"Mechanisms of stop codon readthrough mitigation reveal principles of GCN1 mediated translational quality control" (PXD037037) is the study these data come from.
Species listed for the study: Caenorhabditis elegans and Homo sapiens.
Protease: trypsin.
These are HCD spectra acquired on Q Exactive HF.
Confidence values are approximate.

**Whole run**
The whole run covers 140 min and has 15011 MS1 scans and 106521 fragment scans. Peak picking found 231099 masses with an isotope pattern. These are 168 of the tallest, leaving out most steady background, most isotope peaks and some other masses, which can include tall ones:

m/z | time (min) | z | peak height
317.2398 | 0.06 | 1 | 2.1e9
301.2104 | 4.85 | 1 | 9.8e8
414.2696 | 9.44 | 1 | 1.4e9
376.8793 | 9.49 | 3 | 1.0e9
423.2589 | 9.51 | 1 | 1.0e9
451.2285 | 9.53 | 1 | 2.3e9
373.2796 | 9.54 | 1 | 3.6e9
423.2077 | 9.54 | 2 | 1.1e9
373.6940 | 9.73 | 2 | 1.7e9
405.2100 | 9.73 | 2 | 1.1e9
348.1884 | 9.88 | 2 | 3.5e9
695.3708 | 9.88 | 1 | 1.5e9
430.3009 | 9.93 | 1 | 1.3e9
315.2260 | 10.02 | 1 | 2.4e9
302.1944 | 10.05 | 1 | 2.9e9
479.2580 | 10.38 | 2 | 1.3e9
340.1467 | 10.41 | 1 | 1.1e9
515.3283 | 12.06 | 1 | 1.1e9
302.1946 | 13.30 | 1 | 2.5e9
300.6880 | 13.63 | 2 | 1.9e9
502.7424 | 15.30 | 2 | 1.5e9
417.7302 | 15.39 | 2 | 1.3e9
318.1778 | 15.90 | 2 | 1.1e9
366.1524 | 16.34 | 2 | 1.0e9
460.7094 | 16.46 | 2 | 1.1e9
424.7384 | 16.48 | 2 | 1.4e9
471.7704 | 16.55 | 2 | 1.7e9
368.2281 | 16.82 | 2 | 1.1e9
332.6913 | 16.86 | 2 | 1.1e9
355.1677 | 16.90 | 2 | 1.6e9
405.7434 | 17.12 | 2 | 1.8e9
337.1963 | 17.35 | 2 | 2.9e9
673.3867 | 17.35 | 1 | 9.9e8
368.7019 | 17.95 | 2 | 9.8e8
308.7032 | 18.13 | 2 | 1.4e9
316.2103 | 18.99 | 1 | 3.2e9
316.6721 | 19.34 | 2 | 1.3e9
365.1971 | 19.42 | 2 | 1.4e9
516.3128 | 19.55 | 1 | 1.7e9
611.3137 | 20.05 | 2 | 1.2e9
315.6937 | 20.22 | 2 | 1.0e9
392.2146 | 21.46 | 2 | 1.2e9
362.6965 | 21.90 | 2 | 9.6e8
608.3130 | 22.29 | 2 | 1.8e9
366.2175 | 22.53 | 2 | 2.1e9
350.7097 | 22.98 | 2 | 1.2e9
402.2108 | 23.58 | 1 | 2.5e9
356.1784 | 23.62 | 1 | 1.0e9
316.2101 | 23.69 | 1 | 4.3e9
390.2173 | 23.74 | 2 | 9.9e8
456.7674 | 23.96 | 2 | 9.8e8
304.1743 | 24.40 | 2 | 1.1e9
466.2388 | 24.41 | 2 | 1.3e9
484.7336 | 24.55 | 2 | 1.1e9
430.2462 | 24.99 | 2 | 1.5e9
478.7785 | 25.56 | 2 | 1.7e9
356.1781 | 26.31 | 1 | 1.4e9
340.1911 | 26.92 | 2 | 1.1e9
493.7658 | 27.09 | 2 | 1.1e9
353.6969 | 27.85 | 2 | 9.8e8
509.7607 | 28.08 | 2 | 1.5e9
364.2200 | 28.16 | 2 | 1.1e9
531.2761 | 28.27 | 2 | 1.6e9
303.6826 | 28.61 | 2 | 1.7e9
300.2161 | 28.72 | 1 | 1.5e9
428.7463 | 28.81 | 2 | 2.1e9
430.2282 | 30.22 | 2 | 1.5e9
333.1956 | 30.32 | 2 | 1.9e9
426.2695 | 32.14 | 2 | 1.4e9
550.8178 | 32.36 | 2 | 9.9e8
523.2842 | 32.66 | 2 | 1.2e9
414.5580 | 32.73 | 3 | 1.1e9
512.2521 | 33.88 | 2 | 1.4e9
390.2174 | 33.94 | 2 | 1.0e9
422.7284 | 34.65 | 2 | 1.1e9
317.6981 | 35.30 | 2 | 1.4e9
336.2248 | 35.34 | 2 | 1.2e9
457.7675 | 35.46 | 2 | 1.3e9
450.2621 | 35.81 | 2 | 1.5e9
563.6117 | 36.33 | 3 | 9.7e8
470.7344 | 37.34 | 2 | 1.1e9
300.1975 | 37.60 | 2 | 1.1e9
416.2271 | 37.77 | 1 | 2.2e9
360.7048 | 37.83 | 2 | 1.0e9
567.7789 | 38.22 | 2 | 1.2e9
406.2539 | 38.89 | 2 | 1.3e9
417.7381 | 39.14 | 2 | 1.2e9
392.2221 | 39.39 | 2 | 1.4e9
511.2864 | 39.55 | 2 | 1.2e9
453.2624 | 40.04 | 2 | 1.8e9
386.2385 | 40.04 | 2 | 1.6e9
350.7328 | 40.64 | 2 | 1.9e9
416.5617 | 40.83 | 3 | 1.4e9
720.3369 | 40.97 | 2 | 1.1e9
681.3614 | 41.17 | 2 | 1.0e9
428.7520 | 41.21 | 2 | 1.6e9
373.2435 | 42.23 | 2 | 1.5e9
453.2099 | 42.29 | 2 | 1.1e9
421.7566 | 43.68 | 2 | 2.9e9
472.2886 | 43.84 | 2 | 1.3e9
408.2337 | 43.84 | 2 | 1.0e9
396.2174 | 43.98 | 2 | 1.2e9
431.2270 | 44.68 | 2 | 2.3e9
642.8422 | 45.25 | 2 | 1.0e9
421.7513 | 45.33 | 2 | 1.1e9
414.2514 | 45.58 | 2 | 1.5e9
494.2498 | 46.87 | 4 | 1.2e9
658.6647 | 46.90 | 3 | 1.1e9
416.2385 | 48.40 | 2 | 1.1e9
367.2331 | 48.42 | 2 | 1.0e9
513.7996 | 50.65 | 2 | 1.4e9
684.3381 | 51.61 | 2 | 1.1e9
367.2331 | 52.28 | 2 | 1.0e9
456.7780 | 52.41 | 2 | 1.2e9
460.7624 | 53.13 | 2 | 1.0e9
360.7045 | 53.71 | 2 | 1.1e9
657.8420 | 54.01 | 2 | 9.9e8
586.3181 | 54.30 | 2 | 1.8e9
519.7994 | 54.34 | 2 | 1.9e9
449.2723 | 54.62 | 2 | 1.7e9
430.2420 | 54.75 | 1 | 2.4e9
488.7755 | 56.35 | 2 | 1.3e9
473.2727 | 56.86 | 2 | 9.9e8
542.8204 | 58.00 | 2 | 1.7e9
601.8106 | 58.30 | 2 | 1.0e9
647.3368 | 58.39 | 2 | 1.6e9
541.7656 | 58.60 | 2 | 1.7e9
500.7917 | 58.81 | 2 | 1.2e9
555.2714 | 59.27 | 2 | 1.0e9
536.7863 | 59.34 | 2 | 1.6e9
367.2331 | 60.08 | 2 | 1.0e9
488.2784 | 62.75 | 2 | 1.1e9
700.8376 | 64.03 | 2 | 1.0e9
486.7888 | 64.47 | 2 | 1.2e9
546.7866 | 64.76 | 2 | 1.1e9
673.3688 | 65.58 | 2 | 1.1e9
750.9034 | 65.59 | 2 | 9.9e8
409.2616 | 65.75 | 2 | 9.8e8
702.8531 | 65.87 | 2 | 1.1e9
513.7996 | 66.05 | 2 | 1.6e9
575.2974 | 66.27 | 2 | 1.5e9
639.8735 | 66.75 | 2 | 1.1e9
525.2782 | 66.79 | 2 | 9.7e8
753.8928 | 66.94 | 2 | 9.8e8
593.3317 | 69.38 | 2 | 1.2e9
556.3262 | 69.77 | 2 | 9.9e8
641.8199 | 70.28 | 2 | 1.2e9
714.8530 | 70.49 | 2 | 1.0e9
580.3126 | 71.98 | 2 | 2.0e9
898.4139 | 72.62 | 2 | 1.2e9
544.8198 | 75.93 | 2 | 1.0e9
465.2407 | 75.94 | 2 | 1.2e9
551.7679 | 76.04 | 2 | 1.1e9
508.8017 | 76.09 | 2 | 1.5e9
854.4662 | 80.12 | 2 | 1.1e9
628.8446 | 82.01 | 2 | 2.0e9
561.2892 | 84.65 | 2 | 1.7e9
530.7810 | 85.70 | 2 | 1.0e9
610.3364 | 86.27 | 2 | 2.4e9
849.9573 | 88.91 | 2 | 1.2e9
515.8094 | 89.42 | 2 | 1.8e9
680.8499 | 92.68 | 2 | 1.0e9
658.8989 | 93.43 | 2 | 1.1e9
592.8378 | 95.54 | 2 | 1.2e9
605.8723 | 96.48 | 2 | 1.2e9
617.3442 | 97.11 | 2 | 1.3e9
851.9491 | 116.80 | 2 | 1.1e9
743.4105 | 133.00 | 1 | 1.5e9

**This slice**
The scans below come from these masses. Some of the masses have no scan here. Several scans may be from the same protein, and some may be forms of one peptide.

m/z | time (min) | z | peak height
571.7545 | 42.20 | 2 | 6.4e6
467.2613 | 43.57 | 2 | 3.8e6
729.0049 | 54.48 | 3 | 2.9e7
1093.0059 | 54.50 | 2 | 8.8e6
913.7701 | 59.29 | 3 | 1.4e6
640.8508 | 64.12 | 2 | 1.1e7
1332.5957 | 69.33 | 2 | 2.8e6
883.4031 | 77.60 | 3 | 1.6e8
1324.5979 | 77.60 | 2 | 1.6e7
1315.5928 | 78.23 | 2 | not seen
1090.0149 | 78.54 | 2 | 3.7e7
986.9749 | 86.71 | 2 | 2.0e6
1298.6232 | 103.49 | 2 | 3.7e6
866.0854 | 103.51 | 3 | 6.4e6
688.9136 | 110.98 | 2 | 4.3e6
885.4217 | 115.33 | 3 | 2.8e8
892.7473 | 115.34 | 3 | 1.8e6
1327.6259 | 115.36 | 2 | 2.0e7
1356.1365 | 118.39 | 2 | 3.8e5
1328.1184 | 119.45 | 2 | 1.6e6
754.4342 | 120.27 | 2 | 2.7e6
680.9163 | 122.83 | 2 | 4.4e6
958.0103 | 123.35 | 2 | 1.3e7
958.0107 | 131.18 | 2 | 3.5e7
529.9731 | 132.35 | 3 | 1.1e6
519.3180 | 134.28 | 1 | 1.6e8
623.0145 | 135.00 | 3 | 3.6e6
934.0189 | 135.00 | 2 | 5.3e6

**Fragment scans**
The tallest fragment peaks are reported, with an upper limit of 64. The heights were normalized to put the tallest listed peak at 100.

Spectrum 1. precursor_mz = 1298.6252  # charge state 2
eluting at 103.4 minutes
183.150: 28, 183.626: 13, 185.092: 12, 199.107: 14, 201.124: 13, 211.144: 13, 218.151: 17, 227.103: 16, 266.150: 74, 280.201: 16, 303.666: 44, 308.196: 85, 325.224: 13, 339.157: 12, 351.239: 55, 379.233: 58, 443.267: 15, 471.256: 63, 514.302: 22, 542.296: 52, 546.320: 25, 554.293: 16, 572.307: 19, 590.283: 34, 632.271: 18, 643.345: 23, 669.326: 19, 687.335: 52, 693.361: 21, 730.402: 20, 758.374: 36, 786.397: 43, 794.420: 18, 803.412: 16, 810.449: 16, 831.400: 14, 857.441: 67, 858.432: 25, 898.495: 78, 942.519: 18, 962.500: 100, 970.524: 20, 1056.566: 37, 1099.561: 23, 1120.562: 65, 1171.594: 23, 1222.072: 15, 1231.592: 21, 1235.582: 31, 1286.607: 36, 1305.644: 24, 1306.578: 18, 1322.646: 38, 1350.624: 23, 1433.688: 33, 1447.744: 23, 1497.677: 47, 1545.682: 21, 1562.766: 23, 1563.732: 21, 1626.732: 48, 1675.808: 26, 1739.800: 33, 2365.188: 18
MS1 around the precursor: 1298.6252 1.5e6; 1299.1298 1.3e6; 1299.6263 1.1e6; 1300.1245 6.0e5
Best hit: APPIYTDVLEFDDGTPATM[Oxidation]SQIAK
Reliability: 99%
From: Cytochrome c1, heme protein, mitochondrial (CYC1, P08574, Homo sapiens)
Explained peaks:
- 218.15: y2
- 546.32: y5
- 693.36: y6
- 794.42: y7
- 962.50: y9
- 1120.56: y11
- 1235.58: y12
- 1350.62: y13
- 1497.68: y14
- 1626.73: y15
- 1739.80: y16
- 266.15: b3
- 379.23: b4
- 542.30: b5
- 643.35: b6
- 758.37: b7
- 857.44: b8
- 970.52: b9
- 1099.56: b10
- 201.12: y2-17
- 898.50: y9-64
- 1056.57: y11-64
- 1171.59: y12-64
- 1433.69: y14-64
- 1675.81: y16-64
- 351.24: a4
- 514.30: a5
- 183.15: int PI-28
- 199.11: int TP
- 211.14: int PI
- 308.20: int PPI
- 572.31: int PPIYT
- 590.28: int PIYTD
- 632.27: int PATM[Oxidation]SQ
- 687.34: int PPIYTD

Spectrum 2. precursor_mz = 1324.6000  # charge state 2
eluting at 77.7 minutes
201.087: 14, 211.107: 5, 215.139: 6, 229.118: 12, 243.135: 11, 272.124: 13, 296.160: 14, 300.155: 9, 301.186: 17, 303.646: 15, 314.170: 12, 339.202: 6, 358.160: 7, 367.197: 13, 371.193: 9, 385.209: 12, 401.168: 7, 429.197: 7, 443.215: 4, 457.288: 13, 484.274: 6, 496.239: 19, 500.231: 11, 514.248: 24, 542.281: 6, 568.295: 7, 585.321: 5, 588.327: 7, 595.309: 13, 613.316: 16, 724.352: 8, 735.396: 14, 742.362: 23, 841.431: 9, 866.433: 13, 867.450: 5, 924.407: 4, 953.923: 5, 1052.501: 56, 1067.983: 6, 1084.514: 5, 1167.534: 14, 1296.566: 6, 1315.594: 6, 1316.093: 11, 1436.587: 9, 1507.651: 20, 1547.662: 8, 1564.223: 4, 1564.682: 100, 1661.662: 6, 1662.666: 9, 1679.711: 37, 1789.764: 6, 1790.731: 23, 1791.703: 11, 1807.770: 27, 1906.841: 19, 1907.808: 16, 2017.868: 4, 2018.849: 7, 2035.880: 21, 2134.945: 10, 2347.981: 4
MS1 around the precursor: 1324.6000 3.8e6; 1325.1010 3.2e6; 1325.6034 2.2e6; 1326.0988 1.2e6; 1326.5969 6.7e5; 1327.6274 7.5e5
Best hit: ELAAEVEVQDGPNEDGEMFMRPGK
Reliability: 99%
From: Cytochrome c1, heme protein, mitochondrial (CYC1, P08574, Homo sapiens)
Explained peaks:
- 301.19: y3
- 457.29: y4
- 588.33: y5
- 735.40: y6
- 866.43: y7
- 1052.50: y9
- 1167.53: y10
- 1296.57: y11
- 1507.65: y13
- 1564.68: y14
- 1679.71: y15
- 1807.77: y16
- 1906.84: y17
- 953.92: y17^2+
- 2035.88: y18
- 2134.95: y19
- 1067.98: y19^2+
- 243.14: b2
- 314.17: b3
- 385.21: b4
- 514.25: b5
- 613.32: b6
- 742.36: b7
- 841.43: b8
- 1084.51: b10
- 1547.66: y14-17
- 1662.67: y15-17
- 1789.76: y16-18
- 1790.73: y16-17
- 2017.87: y18-18
- 2018.85: y18-17
- 296.16: b3-18
- 367.20: b4-18
- 496.24: b5-18
- 595.31: b6-18
- 724.35: b7-18
- 215.14: a2
- 585.32: a6
- 1315.59: precursor-18^2+
- 1316.09: precursor-17^2+
- 201.09: int AE
- 211.11: int EV-18
- 229.12: int EV
- 272.12: int AAE
- 300.16: int AEV
- 358.16: int EVE
- 371.19: int AAEV
- 429.20: int AEVE

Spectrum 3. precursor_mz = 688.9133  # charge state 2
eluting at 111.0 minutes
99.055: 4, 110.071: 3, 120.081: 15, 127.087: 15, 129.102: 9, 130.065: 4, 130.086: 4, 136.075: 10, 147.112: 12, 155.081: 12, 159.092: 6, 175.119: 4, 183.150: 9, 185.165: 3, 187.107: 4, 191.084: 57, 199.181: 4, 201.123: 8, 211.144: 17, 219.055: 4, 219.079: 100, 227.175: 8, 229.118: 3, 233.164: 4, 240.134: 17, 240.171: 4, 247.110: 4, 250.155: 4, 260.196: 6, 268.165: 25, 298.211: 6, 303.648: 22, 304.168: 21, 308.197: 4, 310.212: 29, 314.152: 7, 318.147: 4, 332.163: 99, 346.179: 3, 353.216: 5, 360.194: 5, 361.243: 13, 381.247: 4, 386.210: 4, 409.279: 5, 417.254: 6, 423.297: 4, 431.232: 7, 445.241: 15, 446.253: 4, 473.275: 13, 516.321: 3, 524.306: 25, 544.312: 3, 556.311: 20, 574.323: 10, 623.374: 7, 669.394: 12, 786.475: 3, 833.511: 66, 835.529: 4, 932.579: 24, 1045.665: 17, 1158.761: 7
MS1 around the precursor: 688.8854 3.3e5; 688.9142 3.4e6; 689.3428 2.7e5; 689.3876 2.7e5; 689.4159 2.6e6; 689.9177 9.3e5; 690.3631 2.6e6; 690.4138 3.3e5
Best hit: M[Oxidation]ALLVPLVYTIK
Reliability: 99%
From: Cytochrome c1, heme protein, mitochondrial (CYC1, P08574, Homo sapiens)
Explained peaks:
- 147.11: y1
- 260.20: y2
- 361.24: y3
- 524.31: y4
- 623.37: y5
- 833.51: y7
- 932.58: y8
- 1045.67: y9
- 219.08: b2
- 332.16: b3
- 544.31: b5
- 129.10: y1-18
- 130.09: y1-17
- 155.08: b2-64
- 268.17: b3-64
- 314.15: b3-18
- 381.25: b4-64
- 191.08: a2
- 304.17: a3
- 516.32: a5
- 183.15: int PL-28
- 199.18: int LL-28
- 211.14: int PL
- 227.18: int LL
- 298.21: int ALL
- 310.21: int LVP
- 409.28: int VPLV
- 423.30: int LLVP
- 473.28: int PLVY
- 574.32: int PLVYT
- 136.08: imm. Y

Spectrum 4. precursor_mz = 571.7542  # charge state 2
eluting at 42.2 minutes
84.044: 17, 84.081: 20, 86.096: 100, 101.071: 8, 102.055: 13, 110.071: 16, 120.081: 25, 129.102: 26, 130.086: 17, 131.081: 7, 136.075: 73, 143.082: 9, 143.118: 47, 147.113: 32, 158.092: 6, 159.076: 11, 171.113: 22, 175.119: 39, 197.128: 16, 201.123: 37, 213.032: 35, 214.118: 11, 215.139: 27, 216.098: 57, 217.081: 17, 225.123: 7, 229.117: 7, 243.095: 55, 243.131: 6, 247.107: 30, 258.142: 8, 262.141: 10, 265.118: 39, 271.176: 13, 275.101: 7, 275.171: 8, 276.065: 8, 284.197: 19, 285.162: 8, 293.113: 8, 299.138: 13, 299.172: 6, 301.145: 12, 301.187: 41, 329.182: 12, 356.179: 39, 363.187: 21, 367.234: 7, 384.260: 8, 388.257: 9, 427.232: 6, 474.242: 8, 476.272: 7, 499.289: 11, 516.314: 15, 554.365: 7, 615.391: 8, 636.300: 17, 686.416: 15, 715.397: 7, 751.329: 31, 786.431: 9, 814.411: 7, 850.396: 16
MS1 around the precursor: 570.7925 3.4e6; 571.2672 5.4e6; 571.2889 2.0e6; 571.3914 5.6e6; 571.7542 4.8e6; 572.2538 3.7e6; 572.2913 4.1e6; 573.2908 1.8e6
Best hit: EYVDC[Carbamidomethyl]LTDK
Reliability: 99%
From: Interferon-related developmental regulator 2 (IFRD2, Q12894, Homo sapiens)
Explained peaks:
- 147.11: y1
- 262.14: y2
- 363.19: y3
- 476.27: y4
- 636.30: y5
- 751.33: y6
- 850.40: y7
- 293.11: b2
- 129.10: y1-18
- 130.09: y1-17
- 275.10: b2-18
- 102.06: a1
- 265.12: a2
- 84.04: imm. E-18
- 84.08: imm. K-17
- 86.10: imm. L/I
- 136.08: imm. Y

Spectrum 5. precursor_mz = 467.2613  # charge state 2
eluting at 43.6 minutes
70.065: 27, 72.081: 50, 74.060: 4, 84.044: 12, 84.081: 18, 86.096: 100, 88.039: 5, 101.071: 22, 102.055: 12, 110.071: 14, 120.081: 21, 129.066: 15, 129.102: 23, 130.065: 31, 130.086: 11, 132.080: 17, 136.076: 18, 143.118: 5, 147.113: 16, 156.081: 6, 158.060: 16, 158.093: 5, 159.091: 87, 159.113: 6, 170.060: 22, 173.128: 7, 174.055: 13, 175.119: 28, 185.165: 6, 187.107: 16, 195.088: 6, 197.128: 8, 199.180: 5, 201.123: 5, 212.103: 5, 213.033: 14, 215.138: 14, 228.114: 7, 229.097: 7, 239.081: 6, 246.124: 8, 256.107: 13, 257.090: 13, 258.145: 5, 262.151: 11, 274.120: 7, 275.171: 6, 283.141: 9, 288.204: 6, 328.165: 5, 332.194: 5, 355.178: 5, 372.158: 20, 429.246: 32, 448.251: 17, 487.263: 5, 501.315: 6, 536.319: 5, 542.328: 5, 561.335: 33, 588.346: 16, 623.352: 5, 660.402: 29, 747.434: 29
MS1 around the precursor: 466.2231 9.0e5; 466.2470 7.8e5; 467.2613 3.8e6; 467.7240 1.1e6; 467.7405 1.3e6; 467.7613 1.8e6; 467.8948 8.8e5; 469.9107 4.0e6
Best hit: WSVLK[Carboxymethyl]SR
Reliability: 75%
From: Cytochrome c1, heme protein, mitochondrial (CYC1, P08574, Homo sapiens), if the peptide is right
Explained peaks:
- 175.12: y1
- 262.15: y2
- 448.25: y3
- 561.34: y4
- 660.40: y5
- 747.43: y6
- 274.12: b2
- 158.09: y1-17
- 256.11: b2-18
- 355.18: b3-18
- 246.12: a2
- 159.11: int SV-28
- 187.11: int SV
- 72.08: imm. V
- 86.10: imm. L/I
- 159.09: imm. W

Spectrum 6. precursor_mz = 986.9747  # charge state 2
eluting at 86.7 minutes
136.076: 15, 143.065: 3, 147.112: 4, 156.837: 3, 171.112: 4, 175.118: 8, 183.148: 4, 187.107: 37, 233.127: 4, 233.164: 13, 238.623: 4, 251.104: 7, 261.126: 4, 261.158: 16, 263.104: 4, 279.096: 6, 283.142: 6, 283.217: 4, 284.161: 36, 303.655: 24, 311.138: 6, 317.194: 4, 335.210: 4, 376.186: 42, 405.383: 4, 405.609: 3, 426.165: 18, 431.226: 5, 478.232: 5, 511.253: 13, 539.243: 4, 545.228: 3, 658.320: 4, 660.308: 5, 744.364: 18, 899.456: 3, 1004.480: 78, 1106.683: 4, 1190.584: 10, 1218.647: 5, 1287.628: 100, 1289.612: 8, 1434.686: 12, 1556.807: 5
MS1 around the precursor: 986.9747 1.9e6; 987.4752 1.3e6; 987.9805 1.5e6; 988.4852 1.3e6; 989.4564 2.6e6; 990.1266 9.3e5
Best hit: LFDYFPK[Carboxymethyl]PYPNSEAAR
Reliability: 75%
From: Cytochrome c1, heme protein, mitochondrial (CYC1, P08574, Homo sapiens), if the peptide is right
Explained peaks:
- 175.12: y1
- 317.19: y3
- 744.36: y7
- 1004.48: y9
- 1190.58: y10
- 1287.63: y11
- 1434.69: y12
- 261.16: b2
- 376.19: b3
- 539.24: b4
- 233.16: a2
- 511.25: a4
- 251.10: int DY-28
- 263.10: int FD
- 279.10: int DY
- 283.14: int YF-28
- 284.16: int PK[Carboxymethyl]
- 311.14: int YF
- 426.17: int FDY
- 431.23: int FPK[Carboxymethyl]
- 136.08: imm. Y

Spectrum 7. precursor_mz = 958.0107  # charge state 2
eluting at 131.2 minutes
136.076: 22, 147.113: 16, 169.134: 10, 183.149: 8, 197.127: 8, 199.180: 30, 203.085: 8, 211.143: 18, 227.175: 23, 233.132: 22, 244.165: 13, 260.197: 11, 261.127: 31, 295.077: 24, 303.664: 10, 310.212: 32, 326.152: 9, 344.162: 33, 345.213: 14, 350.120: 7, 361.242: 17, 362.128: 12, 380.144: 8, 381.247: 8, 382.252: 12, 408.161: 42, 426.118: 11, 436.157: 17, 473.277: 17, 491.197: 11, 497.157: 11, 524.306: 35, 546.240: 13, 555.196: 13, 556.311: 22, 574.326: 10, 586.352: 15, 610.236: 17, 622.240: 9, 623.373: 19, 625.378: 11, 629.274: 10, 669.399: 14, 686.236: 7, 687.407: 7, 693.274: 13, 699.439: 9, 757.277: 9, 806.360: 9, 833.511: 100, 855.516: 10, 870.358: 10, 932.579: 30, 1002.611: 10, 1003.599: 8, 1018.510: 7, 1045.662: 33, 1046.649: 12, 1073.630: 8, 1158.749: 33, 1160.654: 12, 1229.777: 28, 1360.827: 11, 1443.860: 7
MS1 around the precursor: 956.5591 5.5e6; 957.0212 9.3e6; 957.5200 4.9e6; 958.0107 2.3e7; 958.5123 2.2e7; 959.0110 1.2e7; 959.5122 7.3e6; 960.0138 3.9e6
Against scan 3, this peptide measures about 538.19 Da heavier. The peaks in common include scan 3's y1, y2, y3, y4, y5, y7, y8 and y9. Shifted by that mass: scan 3's b2 to 757.28 (b6 here), b3 to 870.36 (b7 here).
Best hit: MLM[Dioxidation]M[Oxidation]MALLVPLVYTIK
Reliability: 60%
Runners-up: M[Dioxidation]LMM[Oxidation]MALLVPLVYTIK, probability 30%
Positional isomers that this scan does not fully resolve.
From: Cytochrome c1, heme protein, mitochondrial (CYC1, P08574, Homo sapiens)
Explained peaks, assuming the first:
- 147.11: y1
- 260.20: y2
- 361.24: y3
- 524.31: y4
- 623.37: y5
- 833.51: y7
- 932.58: y8
- 1045.66: y9
- 1158.75: y10
- 1229.78: y11
- 1360.83: y12
- 408.16: b3
- 555.20: b4
- 686.24: b5
- 757.28: b6
- 870.36: b7
- 1443.86: y13-64
- 491.20: b4-64
- 622.24: b5-64
- 693.27: b6-64
- 806.36: b7-64
- 1018.51: b9-64
- 169.13: int VP-28
- 183.15: int PL-28
- 197.13: int VP
- 199.18: int LL-28
- 203.09: int MA
- 211.14: int PL
- 227.18: int LL
- 310.21: int LVP
- 350.12: int M[Oxidation]MA
- 473.28: int PLVY
- 574.33: int PLVYT
- 687.41: int PLVYTI
- 136.08: imm. Y

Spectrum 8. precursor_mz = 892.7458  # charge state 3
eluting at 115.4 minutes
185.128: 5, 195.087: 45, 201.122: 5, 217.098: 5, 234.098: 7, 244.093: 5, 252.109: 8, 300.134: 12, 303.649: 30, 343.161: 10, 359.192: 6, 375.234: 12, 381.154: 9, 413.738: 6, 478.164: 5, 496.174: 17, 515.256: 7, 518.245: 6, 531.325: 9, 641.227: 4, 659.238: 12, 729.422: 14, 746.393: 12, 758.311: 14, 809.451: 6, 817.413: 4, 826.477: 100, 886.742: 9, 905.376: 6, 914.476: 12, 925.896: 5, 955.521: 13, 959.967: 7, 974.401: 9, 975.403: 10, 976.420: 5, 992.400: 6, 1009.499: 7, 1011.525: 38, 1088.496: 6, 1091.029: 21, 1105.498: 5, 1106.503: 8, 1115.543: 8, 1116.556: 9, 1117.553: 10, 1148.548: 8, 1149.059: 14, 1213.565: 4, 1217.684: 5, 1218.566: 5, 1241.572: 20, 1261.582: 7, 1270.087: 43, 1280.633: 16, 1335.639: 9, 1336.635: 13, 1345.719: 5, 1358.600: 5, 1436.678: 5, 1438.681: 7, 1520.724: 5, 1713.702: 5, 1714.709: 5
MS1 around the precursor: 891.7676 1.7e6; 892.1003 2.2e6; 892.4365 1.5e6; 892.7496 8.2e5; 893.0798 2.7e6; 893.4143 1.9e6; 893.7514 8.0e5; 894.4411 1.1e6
Best hit: none found

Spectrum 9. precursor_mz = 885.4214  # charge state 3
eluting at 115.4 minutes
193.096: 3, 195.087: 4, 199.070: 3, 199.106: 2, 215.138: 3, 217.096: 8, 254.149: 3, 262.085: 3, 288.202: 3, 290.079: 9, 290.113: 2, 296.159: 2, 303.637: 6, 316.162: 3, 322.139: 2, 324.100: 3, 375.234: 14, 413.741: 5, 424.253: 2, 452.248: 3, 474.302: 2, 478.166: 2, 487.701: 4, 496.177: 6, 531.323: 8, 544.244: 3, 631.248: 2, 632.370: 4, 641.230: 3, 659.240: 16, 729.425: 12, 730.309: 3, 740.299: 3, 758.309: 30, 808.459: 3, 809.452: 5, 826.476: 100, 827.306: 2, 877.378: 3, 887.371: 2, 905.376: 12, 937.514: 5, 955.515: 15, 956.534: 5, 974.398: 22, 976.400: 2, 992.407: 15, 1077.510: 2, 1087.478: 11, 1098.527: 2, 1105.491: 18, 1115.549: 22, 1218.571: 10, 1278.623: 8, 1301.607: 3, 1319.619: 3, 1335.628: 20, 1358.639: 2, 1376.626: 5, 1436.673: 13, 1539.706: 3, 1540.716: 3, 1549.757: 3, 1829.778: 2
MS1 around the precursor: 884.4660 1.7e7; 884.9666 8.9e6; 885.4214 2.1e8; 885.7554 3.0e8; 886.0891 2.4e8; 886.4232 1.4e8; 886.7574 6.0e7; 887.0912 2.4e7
Best hit: HGGEDYVFSLLTGYC[Carbamidomethyl]EPPTGVSLR
Reliability: 99%
From: Cytochrome c1, heme protein, mitochondrial (CYC1, P08574, Homo sapiens)
Explained peaks:
- 288.20: y2
- 375.23: y3
- 474.30: y4
- 531.32: y5
- 632.37: y6
- 729.43: y7
- 826.48: y8
- 413.74: y8^2+
- 955.52: y9
- 1115.55: y10
- 1278.62: y11
- 1335.63: y12
- 1436.67: y13
- 1549.76: y14
- 195.09: b2
- 496.18: b5
- 659.24: b6
- 758.31: b7
- 905.38: b8
- 992.41: b9
- 1105.49: b10
- 1218.57: b11
- 1319.62: b12
- 1539.71: b14
- 808.46: y8-18
- 809.45: y8-17
- 937.51: y9-18
- 1098.53: y10-17
- 478.17: b5-18
- 641.23: b6-18
- 740.30: b7-18
- 887.37: b8-18
- 974.40: b9-18
- 487.70: b9-18^2+
- 1087.48: b10-18
- 544.24: b10-18^2+
- 1301.61: b12-18
- 1358.64: b13-18
- 631.25: a6
- 730.31: a7
- 877.38: a8
- 199.11: int PT
- 215.14: int LT
- 262.09: int C[Carbamidomethyl]E-28
- 290.08: int C[Carbamidomethyl]E
- 296.16: int PPT
- 322.14: int TGY
- 324.10: int YC[Carbamidomethyl]
- 452.25: int PPTGV
- 1540.72: b14 iso1

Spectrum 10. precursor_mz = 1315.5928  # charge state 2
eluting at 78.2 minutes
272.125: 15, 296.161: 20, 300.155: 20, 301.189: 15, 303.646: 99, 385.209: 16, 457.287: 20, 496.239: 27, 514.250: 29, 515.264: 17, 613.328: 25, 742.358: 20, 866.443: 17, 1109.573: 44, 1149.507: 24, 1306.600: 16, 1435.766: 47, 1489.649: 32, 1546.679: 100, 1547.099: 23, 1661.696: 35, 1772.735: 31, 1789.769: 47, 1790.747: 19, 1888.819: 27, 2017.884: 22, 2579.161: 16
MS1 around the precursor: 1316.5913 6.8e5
Against scan 2, this peptide measures about 18.01 Da lighter. Recurring here: scan 2's b4, b5, b6, b7, y3, y4 and y7. Shifted by that mass: scan 2's y10 to 1149.51, y13 to 1489.65, y14 to 1546.68, y15 to 1661.70, y16 to 1789.77.
Best hit: ELAAEVEVQDGPNED[Dehydrated]GEMFMRPGK
Reliability: 75%
Runners-up: ELAAEVEVQDGPNEDGE[Dehydrated]MFMRPGK, probability 15%
Positional isomers that this scan does not fully resolve.
From: Cytochrome c1, heme protein, mitochondrial (CYC1, P08574, Homo sapiens)
Explained peaks, assuming the first:
- 301.19: y3
- 457.29: y4
- 866.44: y7
- 1149.51: y10
- 1489.65: y13
- 1546.68: y14
- 1661.70: y15
- 1789.77: y16
- 1888.82: y17
- 2017.88: y18
- 385.21: b4
- 514.25: b5
- 613.33: b6
- 742.36: b7
- 1772.74: y16-17
- 296.16: b3-18
- 496.24: b5-18
- 1306.60: precursor-18^2+
- 272.13: int AAE
- 300.16: int AEV

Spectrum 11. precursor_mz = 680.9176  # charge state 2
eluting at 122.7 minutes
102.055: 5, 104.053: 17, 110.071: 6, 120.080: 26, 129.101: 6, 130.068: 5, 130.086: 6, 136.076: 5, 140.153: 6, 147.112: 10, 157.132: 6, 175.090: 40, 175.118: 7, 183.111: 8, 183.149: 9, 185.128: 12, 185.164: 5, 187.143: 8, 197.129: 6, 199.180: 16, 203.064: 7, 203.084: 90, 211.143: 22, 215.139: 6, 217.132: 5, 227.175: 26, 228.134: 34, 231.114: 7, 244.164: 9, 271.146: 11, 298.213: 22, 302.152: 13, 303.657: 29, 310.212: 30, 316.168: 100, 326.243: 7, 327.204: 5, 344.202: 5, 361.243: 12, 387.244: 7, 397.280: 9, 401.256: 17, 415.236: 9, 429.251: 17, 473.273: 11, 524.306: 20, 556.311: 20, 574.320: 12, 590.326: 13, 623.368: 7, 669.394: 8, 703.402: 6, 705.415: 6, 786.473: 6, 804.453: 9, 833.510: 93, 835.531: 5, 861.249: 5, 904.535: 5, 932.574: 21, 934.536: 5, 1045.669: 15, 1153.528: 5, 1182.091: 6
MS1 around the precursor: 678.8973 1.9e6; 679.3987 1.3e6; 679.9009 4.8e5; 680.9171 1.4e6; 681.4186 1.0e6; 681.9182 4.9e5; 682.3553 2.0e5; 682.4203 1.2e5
Compared with scan 3, this peptide measures about 15.99 Da lighter. The peaks in common include scan 3's y1, y3, y4, y5, y7, y8 and y9. Shifted by that mass: that scan's b2 to 203.08, b3 to 316.17.
Best hit: MALLVPLVYTIK
Reliability: 99%
From: Cytochrome c1, heme protein, mitochondrial (CYC1, P08574, Homo sapiens)
Explained peaks:
- 147.11: y1
- 361.24: y3
- 524.31: y4
- 623.37: y5
- 833.51: y7
- 932.57: y8
- 1045.67: y9
- 203.08: b2
- 316.17: b3
- 429.25: b4
- 129.10: y1-18
- 130.09: y1-17
- 175.09: a2
- 401.26: a4
- 157.13: int AL-28
- 183.15: int PL-28
- 185.13: int AL
- 187.14: int TI-28
- 197.13: int VP
- 199.18: int LL-28
- 211.14: int PL
- 215.14: int TI
- 227.18: int LL
- 298.21: int ALL
- 310.21: int LVP
- 326.24: int LLV
- 397.28: int ALLV
- 473.27: int PLVY
- 574.32: int PLVYT
- 104.05: imm. M
- 136.08: imm. Y

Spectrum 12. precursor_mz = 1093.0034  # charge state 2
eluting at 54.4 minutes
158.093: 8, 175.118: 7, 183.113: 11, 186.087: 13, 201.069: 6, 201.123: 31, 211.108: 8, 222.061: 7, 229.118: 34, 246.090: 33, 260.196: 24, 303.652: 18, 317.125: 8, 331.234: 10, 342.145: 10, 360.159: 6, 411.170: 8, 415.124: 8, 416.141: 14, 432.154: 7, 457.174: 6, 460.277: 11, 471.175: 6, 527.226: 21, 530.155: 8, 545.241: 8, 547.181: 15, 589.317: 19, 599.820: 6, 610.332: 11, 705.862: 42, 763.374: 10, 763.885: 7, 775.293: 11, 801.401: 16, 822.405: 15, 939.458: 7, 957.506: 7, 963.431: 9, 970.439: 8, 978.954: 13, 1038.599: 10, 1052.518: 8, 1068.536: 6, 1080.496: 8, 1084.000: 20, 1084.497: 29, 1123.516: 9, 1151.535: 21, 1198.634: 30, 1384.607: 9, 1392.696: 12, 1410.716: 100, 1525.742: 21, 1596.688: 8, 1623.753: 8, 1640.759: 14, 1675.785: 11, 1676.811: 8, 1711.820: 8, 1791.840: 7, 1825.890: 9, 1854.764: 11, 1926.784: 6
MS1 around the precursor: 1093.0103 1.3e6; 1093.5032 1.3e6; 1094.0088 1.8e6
Best hit: EVMNADDPDLQRPDEEAIK
Reliability: 99%
From: SNW domain-containing protein 1 (SNW1, Q13573, Homo sapiens)
Explained peaks:
- 260.20: y2
- 331.23: y3
- 460.28: y4
- 589.32: y5
- 801.40: y7
- 957.51: y8
- 1198.63: y10
- 599.82: y10^2+
- 1410.72: y12
- 705.86: y12^2+
- 1525.74: y13
- 763.37: y13^2+
- 1640.76: y14
- 1711.82: y15
- 1825.89: y16
- 978.95: y17^2+
- 229.12: b2
- 360.16: b3
- 545.24: b5
- 775.29: b7
- 1384.61: b12
- 1596.69: b14
- 1854.76: b16
- 963.43: b17^2+
- 1068.54: y9-17
- 1392.70: y12-18
- 1623.75: y14-17
- 970.44: y17-17^2+
- 211.11: b2-18
- 342.15: b3-18
- 457.17: b4-17
- 527.23: b5-18
- 201.12: a2
- 1084.00: precursor-18^2+
- 1084.50: precursor-17^2+
- 158.09: int NA-28
- 186.09: int NA
- 246.09: int MN
- 317.13: int MNA
- 416.14: int NADD
- 432.15: int MNAD
- 471.18: int PDEE
- 610.33: int PDLQR

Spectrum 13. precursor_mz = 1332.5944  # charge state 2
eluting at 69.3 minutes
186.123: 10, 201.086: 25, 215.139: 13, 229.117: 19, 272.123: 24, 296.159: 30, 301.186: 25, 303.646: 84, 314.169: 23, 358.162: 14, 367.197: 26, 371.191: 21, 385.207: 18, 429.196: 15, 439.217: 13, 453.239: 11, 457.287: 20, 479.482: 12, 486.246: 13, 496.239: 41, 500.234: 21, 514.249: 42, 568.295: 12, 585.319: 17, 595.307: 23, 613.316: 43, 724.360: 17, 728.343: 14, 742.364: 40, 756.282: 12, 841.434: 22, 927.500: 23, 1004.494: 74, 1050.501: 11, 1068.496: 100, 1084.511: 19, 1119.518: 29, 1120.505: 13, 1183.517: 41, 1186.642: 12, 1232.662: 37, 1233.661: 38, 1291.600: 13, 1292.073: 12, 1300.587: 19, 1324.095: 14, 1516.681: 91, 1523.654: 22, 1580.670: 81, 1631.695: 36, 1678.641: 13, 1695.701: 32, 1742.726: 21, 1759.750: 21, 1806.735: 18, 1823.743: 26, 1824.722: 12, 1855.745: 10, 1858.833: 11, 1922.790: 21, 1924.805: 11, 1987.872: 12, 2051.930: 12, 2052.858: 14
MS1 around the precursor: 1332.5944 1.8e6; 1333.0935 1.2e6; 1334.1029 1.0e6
Compared with scan 2, the neutral mass is about 15.99 Da heavier. Shared peaks include scan 2's b4, b5, b6, b7, b8, b10, y3 and y4. Moved by the same mass: that scan's y9 to 1068.50, y10 to 1183.52, y13 to 1523.65, y14 to 1580.67, y15 to 1695.70.
Best hit: ELAAEVEVQDGPNEDGEM[Oxidation]FMRPGK
Reliability: 65%
Runners-up: ELAAEVEVQDGPNEDGEMFM[Oxidation]RPGK, probability 35%
Positional isomers that this scan does not fully resolve.
From: Cytochrome c1, heme protein, mitochondrial (CYC1, P08574, Homo sapiens)
Explained peaks, assuming the first:
- 301.19: y3
- 457.29: y4
- 1068.50: y9
- 1183.52: y10
- 1523.65: y13
- 1580.67: y14
- 1695.70: y15
- 1823.74: y16
- 314.17: b3
- 385.21: b4
- 514.25: b5
- 613.32: b6
- 742.36: b7
- 841.43: b8
- 1084.51: b10
- 186.12: y2-18
- 1004.49: y9-64
- 1119.52: y10-64
- 1516.68: y14-64
- 1631.70: y15-64
- 1806.74: y16-17
- 1858.83: y17-64
- 1987.87: y18-64
- 296.16: b3-18
- 367.20: b4-18
- 496.24: b5-18
- 595.31: b6-18
- 215.14: a2
- 585.32: a6
- 1300.59: precursor-64^2+
- 1324.10: precursor-17^2+
- 201.09: int AE
- 229.12: int EV
- 272.12: int AAE
- 358.16: int EVE
- 371.19: int AAEV
- 429.20: int AEVE

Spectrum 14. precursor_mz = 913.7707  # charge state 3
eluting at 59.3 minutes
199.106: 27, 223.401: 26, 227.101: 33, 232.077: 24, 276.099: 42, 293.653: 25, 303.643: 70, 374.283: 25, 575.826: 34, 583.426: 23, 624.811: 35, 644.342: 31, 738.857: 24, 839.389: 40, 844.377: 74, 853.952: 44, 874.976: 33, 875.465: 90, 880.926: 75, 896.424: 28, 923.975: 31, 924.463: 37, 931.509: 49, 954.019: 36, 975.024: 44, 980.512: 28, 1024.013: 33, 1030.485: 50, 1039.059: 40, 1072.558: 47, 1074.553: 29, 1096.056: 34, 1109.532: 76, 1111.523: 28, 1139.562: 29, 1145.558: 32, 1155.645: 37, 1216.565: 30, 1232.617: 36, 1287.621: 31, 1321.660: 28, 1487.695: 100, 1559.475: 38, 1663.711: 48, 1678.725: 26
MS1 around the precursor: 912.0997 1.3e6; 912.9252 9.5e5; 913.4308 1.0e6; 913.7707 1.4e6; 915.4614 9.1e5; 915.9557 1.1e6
Best hit: unknown

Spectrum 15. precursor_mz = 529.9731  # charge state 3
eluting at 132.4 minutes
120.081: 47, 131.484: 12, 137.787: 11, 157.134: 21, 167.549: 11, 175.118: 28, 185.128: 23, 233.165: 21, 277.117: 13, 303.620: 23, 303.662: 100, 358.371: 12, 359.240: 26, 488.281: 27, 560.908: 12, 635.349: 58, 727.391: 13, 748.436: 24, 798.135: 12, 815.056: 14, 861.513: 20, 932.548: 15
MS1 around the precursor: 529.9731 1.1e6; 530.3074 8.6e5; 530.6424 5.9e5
Best hit: IAAGETIALLFELAR
Reliability: 99%
From: Interferon-related developmental regulator 2 (IFRD2, Q12894, Homo sapiens)
Explained peaks:
- 175.12: y1
- 359.24: y3
- 488.28: y4
- 635.35: y5
- 748.44: y6
- 861.51: y7
- 932.55: y8
- 185.13: b2
- 727.39: b8
- 157.13: a2
- 277.12: int FE
- 120.08: imm. F

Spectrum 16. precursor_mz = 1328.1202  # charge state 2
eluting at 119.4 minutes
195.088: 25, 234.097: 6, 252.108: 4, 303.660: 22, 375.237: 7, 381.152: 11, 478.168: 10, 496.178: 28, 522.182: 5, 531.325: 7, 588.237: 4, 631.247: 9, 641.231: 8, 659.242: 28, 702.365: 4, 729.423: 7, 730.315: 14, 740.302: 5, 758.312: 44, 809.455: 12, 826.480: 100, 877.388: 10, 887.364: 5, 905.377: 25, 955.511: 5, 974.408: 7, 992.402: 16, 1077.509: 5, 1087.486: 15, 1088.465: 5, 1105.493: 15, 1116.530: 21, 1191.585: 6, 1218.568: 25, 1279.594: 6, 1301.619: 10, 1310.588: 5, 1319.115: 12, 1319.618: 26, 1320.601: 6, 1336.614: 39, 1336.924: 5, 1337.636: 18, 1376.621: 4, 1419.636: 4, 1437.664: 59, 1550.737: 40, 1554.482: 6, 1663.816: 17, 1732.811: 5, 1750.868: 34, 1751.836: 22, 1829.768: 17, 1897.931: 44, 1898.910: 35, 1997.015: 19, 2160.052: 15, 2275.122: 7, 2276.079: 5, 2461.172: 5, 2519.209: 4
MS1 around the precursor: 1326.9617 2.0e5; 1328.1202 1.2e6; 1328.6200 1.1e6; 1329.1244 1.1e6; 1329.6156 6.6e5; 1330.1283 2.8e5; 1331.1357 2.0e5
Best hit: unassigned

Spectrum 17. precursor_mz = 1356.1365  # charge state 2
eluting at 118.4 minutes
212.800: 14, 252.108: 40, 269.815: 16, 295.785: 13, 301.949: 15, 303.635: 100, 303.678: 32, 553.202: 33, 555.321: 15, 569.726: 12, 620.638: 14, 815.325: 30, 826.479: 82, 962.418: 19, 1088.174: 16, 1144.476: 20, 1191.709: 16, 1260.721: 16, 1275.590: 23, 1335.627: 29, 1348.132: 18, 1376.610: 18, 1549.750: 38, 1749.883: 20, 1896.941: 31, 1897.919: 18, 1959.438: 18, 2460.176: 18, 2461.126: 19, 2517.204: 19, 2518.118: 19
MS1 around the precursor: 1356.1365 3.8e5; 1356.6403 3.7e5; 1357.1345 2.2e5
Best hit: H[Carbamidomethyl]GGEDYVFSLLTGYC[Carbamidomethyl]EPPTGVSLR
Reliability: 30%
Runners-up: [Carbamidomethyl]-HGGEDYVFSLLTGYC[Carbamidomethyl]EPPTGVSLR, probability 10%
Positional isomers that this scan does not fully resolve.
From: Cytochrome c1, heme protein, mitochondrial (CYC1, P08574, Homo sapiens), if the peptide is right
Explained peaks, assuming the first:
- 826.48: y8
- 1335.63: y12
- 1549.75: y14
- 1749.88: y16
- 1896.94: y17
- 2460.18: y22
- 2517.20: y23
- 252.11: b2
- 553.20: b5
- 815.33: b7
- 962.42: b8
- 1275.59: b11

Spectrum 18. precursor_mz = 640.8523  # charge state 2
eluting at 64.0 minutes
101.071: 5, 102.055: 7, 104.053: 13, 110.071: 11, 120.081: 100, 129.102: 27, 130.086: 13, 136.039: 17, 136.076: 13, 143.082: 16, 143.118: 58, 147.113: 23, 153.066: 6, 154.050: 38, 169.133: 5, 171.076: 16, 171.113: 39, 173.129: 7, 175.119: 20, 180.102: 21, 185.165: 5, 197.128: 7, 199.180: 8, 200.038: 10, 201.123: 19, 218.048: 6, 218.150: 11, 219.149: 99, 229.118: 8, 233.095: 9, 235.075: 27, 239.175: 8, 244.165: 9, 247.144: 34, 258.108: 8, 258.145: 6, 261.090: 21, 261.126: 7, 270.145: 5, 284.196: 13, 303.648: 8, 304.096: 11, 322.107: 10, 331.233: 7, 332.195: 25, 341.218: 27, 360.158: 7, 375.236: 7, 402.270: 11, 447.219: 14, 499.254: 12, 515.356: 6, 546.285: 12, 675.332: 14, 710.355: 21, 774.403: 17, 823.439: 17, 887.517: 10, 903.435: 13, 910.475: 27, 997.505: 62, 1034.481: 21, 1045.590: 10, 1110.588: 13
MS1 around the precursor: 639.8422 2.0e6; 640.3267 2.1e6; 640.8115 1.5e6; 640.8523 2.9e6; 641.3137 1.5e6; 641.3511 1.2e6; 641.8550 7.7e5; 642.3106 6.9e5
Best hit: GLLSSLD[Dehydrated]HTSIR
Reliability: 65%
Runners-up: GLLSSLDHT[Dehydrated]SIR, probability 20%
Positional isomers that this scan does not fully resolve.
From: Cytochrome c1, heme protein, mitochondrial (CYC1, P08574, Homo sapiens)
Explained peaks, assuming the first:
- 175.12: y1
- 375.24: y3
- 710.36: y6
- 823.44: y7
- 910.48: y8
- 997.51: y9
- 499.25: y9^2+
- 1110.59: y10
- 171.11: b2
- 284.20: b3
- 143.12: a2
- 110.07: imm. H

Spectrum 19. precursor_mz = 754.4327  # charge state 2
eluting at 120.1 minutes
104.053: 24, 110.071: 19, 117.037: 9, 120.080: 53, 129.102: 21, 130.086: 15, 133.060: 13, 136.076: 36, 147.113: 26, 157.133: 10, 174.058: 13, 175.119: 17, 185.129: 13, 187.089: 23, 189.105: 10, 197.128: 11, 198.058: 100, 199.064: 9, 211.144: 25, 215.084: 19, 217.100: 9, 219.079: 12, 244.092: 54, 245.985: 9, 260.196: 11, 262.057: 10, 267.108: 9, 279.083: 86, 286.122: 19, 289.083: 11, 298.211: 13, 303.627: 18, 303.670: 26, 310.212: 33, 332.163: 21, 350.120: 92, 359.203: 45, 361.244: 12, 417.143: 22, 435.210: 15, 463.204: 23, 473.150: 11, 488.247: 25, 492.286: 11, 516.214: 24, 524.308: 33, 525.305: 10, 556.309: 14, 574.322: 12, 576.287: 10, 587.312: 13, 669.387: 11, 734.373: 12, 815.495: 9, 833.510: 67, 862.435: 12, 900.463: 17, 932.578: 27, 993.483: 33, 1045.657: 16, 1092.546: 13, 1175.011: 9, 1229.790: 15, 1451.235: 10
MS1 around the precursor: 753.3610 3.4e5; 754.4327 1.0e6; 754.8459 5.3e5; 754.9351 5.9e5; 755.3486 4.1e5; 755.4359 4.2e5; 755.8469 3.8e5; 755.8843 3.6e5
Against scan 3, the neutral mass is about 131.04 Da heavier. Shared peaks include scan 3's y1, y2, y3, y4, y7, y8 and y9. Shifted by that mass: scan 3's b2 to 350.12 (b3 here), b3 to 463.20 (b4 here).
Best hit: MM[Oxidation]ALLVPLVYTIK
Reliability: 75%
Runners-up: M[Oxidation]MALLVPLVYTIK, probability 20%
Positional isomers that this scan does not fully resolve.
From: Cytochrome c1, heme protein, mitochondrial (CYC1, P08574, Homo sapiens)
Explained peaks, assuming the first:
- 147.11: y1
- 260.20: y2
- 361.24: y3
- 524.31: y4
- 833.51: y7
- 932.58: y8
- 1045.66: y9
- 1229.79: y11
- 279.08: b2
- 350.12: b3
- 463.20: b4
- 576.29: b5
- 129.10: y1-18
- 130.09: y1-17
- 815.50: y7-18
- 215.08: b2-64
- 286.12: b3-64
- 435.21: a4
- 298.21: int ALL
- 310.21: int LVP
- 332.16: int M[Oxidation]AL
- 574.32: int PLVYT
- 104.05: imm. M
- 136.08: imm. Y

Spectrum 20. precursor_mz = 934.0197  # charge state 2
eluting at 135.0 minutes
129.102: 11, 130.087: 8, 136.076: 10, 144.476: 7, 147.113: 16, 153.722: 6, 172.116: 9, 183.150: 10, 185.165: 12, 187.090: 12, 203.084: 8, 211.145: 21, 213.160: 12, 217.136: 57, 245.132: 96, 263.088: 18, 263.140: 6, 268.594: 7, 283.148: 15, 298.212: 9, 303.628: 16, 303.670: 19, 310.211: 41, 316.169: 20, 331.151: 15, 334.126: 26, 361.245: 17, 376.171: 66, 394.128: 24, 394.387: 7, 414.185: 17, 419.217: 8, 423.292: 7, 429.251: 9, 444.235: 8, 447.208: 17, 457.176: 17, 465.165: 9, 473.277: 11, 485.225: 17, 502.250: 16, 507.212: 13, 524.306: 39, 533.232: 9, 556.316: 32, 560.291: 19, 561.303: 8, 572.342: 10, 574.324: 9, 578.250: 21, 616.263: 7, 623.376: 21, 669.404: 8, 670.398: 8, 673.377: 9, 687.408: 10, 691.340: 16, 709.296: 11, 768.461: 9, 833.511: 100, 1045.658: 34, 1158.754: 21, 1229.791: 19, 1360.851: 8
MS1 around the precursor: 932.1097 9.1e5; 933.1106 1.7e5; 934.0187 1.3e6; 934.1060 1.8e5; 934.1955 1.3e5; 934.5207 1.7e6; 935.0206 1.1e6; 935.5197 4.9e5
Against scan 11, the neutral mass is about 506.20 Da heavier. The peaks in common include that scan's y1, y3, y4, y5, y7 and y9. Shifted by that mass: that scan's b2 to 709.30 (b6 here).
Best hit: MLMMMALLVPLVYTIK
Reliability: 99%
From: Cytochrome c1, heme protein, mitochondrial (CYC1, P08574, Homo sapiens)
Explained peaks:
- 147.11: y1
- 361.25: y3
- 524.31: y4
- 623.38: y5
- 833.51: y7
- 1045.66: y9
- 1158.75: y10
- 1229.79: y11
- 1360.85: y12
- 245.13: b2
- 376.17: b3
- 507.21: b4
- 709.30: b6
- 129.10: y1-18
- 130.09: y1-17
- 217.14: a2
- 183.15: int PL-28
- 185.17: int LV-28
- 203.08: int MA
- 211.15: int PL
- 213.16: int LV
- 263.09: int MM
- 263.14: int VY
- 298.21: int ALL
- 310.21: int LVP
- 316.17: int MAL
- 334.13: int MMA
- 394.13: int MMM
- 429.25: int MALL
- 447.21: int MMAL
- 465.17: int MMMA
- 473.28: int PLVY
- 574.32: int PLVYT
- 687.41: int PLVYTI
- 136.08: imm. Y

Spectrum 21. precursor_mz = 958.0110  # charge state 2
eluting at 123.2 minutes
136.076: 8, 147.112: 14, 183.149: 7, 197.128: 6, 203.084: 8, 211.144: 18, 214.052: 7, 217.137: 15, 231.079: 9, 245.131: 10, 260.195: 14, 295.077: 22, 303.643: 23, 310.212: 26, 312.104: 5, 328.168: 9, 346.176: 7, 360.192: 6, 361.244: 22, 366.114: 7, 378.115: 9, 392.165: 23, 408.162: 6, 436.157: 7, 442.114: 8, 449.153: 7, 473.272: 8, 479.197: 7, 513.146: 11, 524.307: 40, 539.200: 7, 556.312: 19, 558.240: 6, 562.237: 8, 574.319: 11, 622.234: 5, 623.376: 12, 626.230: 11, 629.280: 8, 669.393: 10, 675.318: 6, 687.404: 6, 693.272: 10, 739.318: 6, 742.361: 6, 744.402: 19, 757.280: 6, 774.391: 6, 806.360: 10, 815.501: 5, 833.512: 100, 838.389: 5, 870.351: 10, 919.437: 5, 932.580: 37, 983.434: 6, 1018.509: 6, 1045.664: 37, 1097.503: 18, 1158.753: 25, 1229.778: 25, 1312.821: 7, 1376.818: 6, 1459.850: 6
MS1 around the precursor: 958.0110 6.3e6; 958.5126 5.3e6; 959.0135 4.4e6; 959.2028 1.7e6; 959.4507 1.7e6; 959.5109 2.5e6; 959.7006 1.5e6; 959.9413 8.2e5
Compared with scan 20, the neutral mass is about 47.98 Da heavier. The peaks in common include that scan's y1, y3, y4, y5, y7, y9, y10 and y11. Moved by the same mass: scan 20's b6 to 757.28.
Best hit: MLM[Dioxidation]MM[Oxidation]ALLVPLVYTIK
Reliability: 75%
Runners-up: MLMM[Dioxidation]M[Oxidation]ALLVPLVYTIK, probability 10%
Positional isomers that this scan does not fully resolve.
From: Cytochrome c1, heme protein, mitochondrial (CYC1, P08574, Homo sapiens)
Explained peaks, assuming the first:
- 147.11: y1
- 260.20: y2
- 361.24: y3
- 524.31: y4
- 623.38: y5
- 833.51: y7
- 932.58: y8
- 1045.66: y9
- 1158.75: y10
- 1229.78: y11
- 1376.82: y12
- 245.13: b2
- 408.16: b3
- 539.20: b4
- 757.28: b6
- 870.35: b7
- 983.43: b8
- 815.50: y7-18
- 1312.82: y12-64
- 622.23: b5-64
- 693.27: b6-64
- 806.36: b7-64
- 919.44: b8-64
- 1018.51: b9-64
- 217.14: a2
- 183.15: int PL-28
- 197.13: int VP
- 211.14: int PL
- 295.08: int M[Dioxidation]M
- 310.21: int LVP
- 442.11: int M[Dioxidation]MM[Oxidation]
- 473.27: int PLVY
- 513.15: int M[Dioxidation]MM[Oxidation]A
- 574.32: int PLVYT
- 687.40: int PLVYTI
- 136.08: imm. Y

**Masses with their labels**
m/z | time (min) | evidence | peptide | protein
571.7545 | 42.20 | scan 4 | EYVDC[Carbamidomethyl]LTDK | IFRD2
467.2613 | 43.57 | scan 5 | WSVLK[Carboxymethyl]SR (uncertain) | CYC1, if the peptide is right
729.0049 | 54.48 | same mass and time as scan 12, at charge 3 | EVMNADDPDLQRPDEEAIK | SNW1
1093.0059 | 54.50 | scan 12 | EVMNADDPDLQRPDEEAIK | SNW1
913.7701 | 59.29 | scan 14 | unlabelled | -
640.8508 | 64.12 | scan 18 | GLLSSLD[Dehydrated]HTSIR (site uncertain) | CYC1
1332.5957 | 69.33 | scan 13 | ELAAEVEVQDGPNEDGEM[Oxidation]FMRPGK (site uncertain) | CYC1
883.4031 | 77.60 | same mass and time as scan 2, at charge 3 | ELAAEVEVQDGPNEDGEMFMRPGK | CYC1
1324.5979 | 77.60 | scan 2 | ELAAEVEVQDGPNEDGEMFMRPGK | CYC1
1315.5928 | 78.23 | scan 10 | ELAAEVEVQDGPNED[Dehydrated]GEMFMRPGK (site uncertain) | CYC1
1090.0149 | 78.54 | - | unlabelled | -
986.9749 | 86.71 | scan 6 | LFDYFPK[Carboxymethyl]PYPNSEAAR (uncertain) | CYC1, if the peptide is right
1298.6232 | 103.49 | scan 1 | APPIYTDVLEFDDGTPATM[Oxidation]SQIAK | CYC1
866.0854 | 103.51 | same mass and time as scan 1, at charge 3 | APPIYTDVLEFDDGTPATM[Oxidation]SQIAK | CYC1
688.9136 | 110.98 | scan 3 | M[Oxidation]ALLVPLVYTIK | CYC1
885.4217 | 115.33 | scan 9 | HGGEDYVFSLLTGYC[Carbamidomethyl]EPPTGVSLR | CYC1
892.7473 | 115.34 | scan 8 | unlabelled | -
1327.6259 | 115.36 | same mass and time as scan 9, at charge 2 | HGGEDYVFSLLTGYC[Carbamidomethyl]EPPTGVSLR | CYC1
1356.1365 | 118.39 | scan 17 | H[Carbamidomethyl]GGEDYVFSLLTGYC[Carbamidomethyl]EPPTGVSLR (only a guess) | CYC1, if the peptide is right
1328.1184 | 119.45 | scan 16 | unlabelled | -
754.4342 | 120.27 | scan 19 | MM[Oxidation]ALLVPLVYTIK (site uncertain) | CYC1
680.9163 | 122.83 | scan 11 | MALLVPLVYTIK | CYC1
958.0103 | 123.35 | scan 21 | MLM[Dioxidation]MM[Oxidation]ALLVPLVYTIK (site uncertain) | CYC1
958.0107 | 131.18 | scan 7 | MLM[Dioxidation]M[Oxidation]MALLVPLVYTIK (site uncertain) | CYC1
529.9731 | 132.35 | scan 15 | IAAGETIALLFELAR | IFRD2
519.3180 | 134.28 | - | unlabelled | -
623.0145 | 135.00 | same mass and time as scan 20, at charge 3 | MLMMMALLVPLVYTIK | CYC1
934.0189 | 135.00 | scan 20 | MLMMMALLVPLVYTIK | CYC1

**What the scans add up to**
- Scans 1, 2, 3, 7, 9, 10, 11, 13, 18, 19, 20 and 21: 7 peptides of Cytochrome c1, heme protein, mitochondrial (CYC1, P08574, Homo sapiens). These scans cover residues 100-111, 147-170, 205-228, 245-268 and 292-307 of its 325 residues. Scans 5, 6 and 17 may belong here too.
- Scans 4 and 15: 2 peptides of Interferon-related developmental regulator 2 (IFRD2, Q12894, Homo sapiens). These scans cover residues 79-87 and 278-292 of its 442 residues.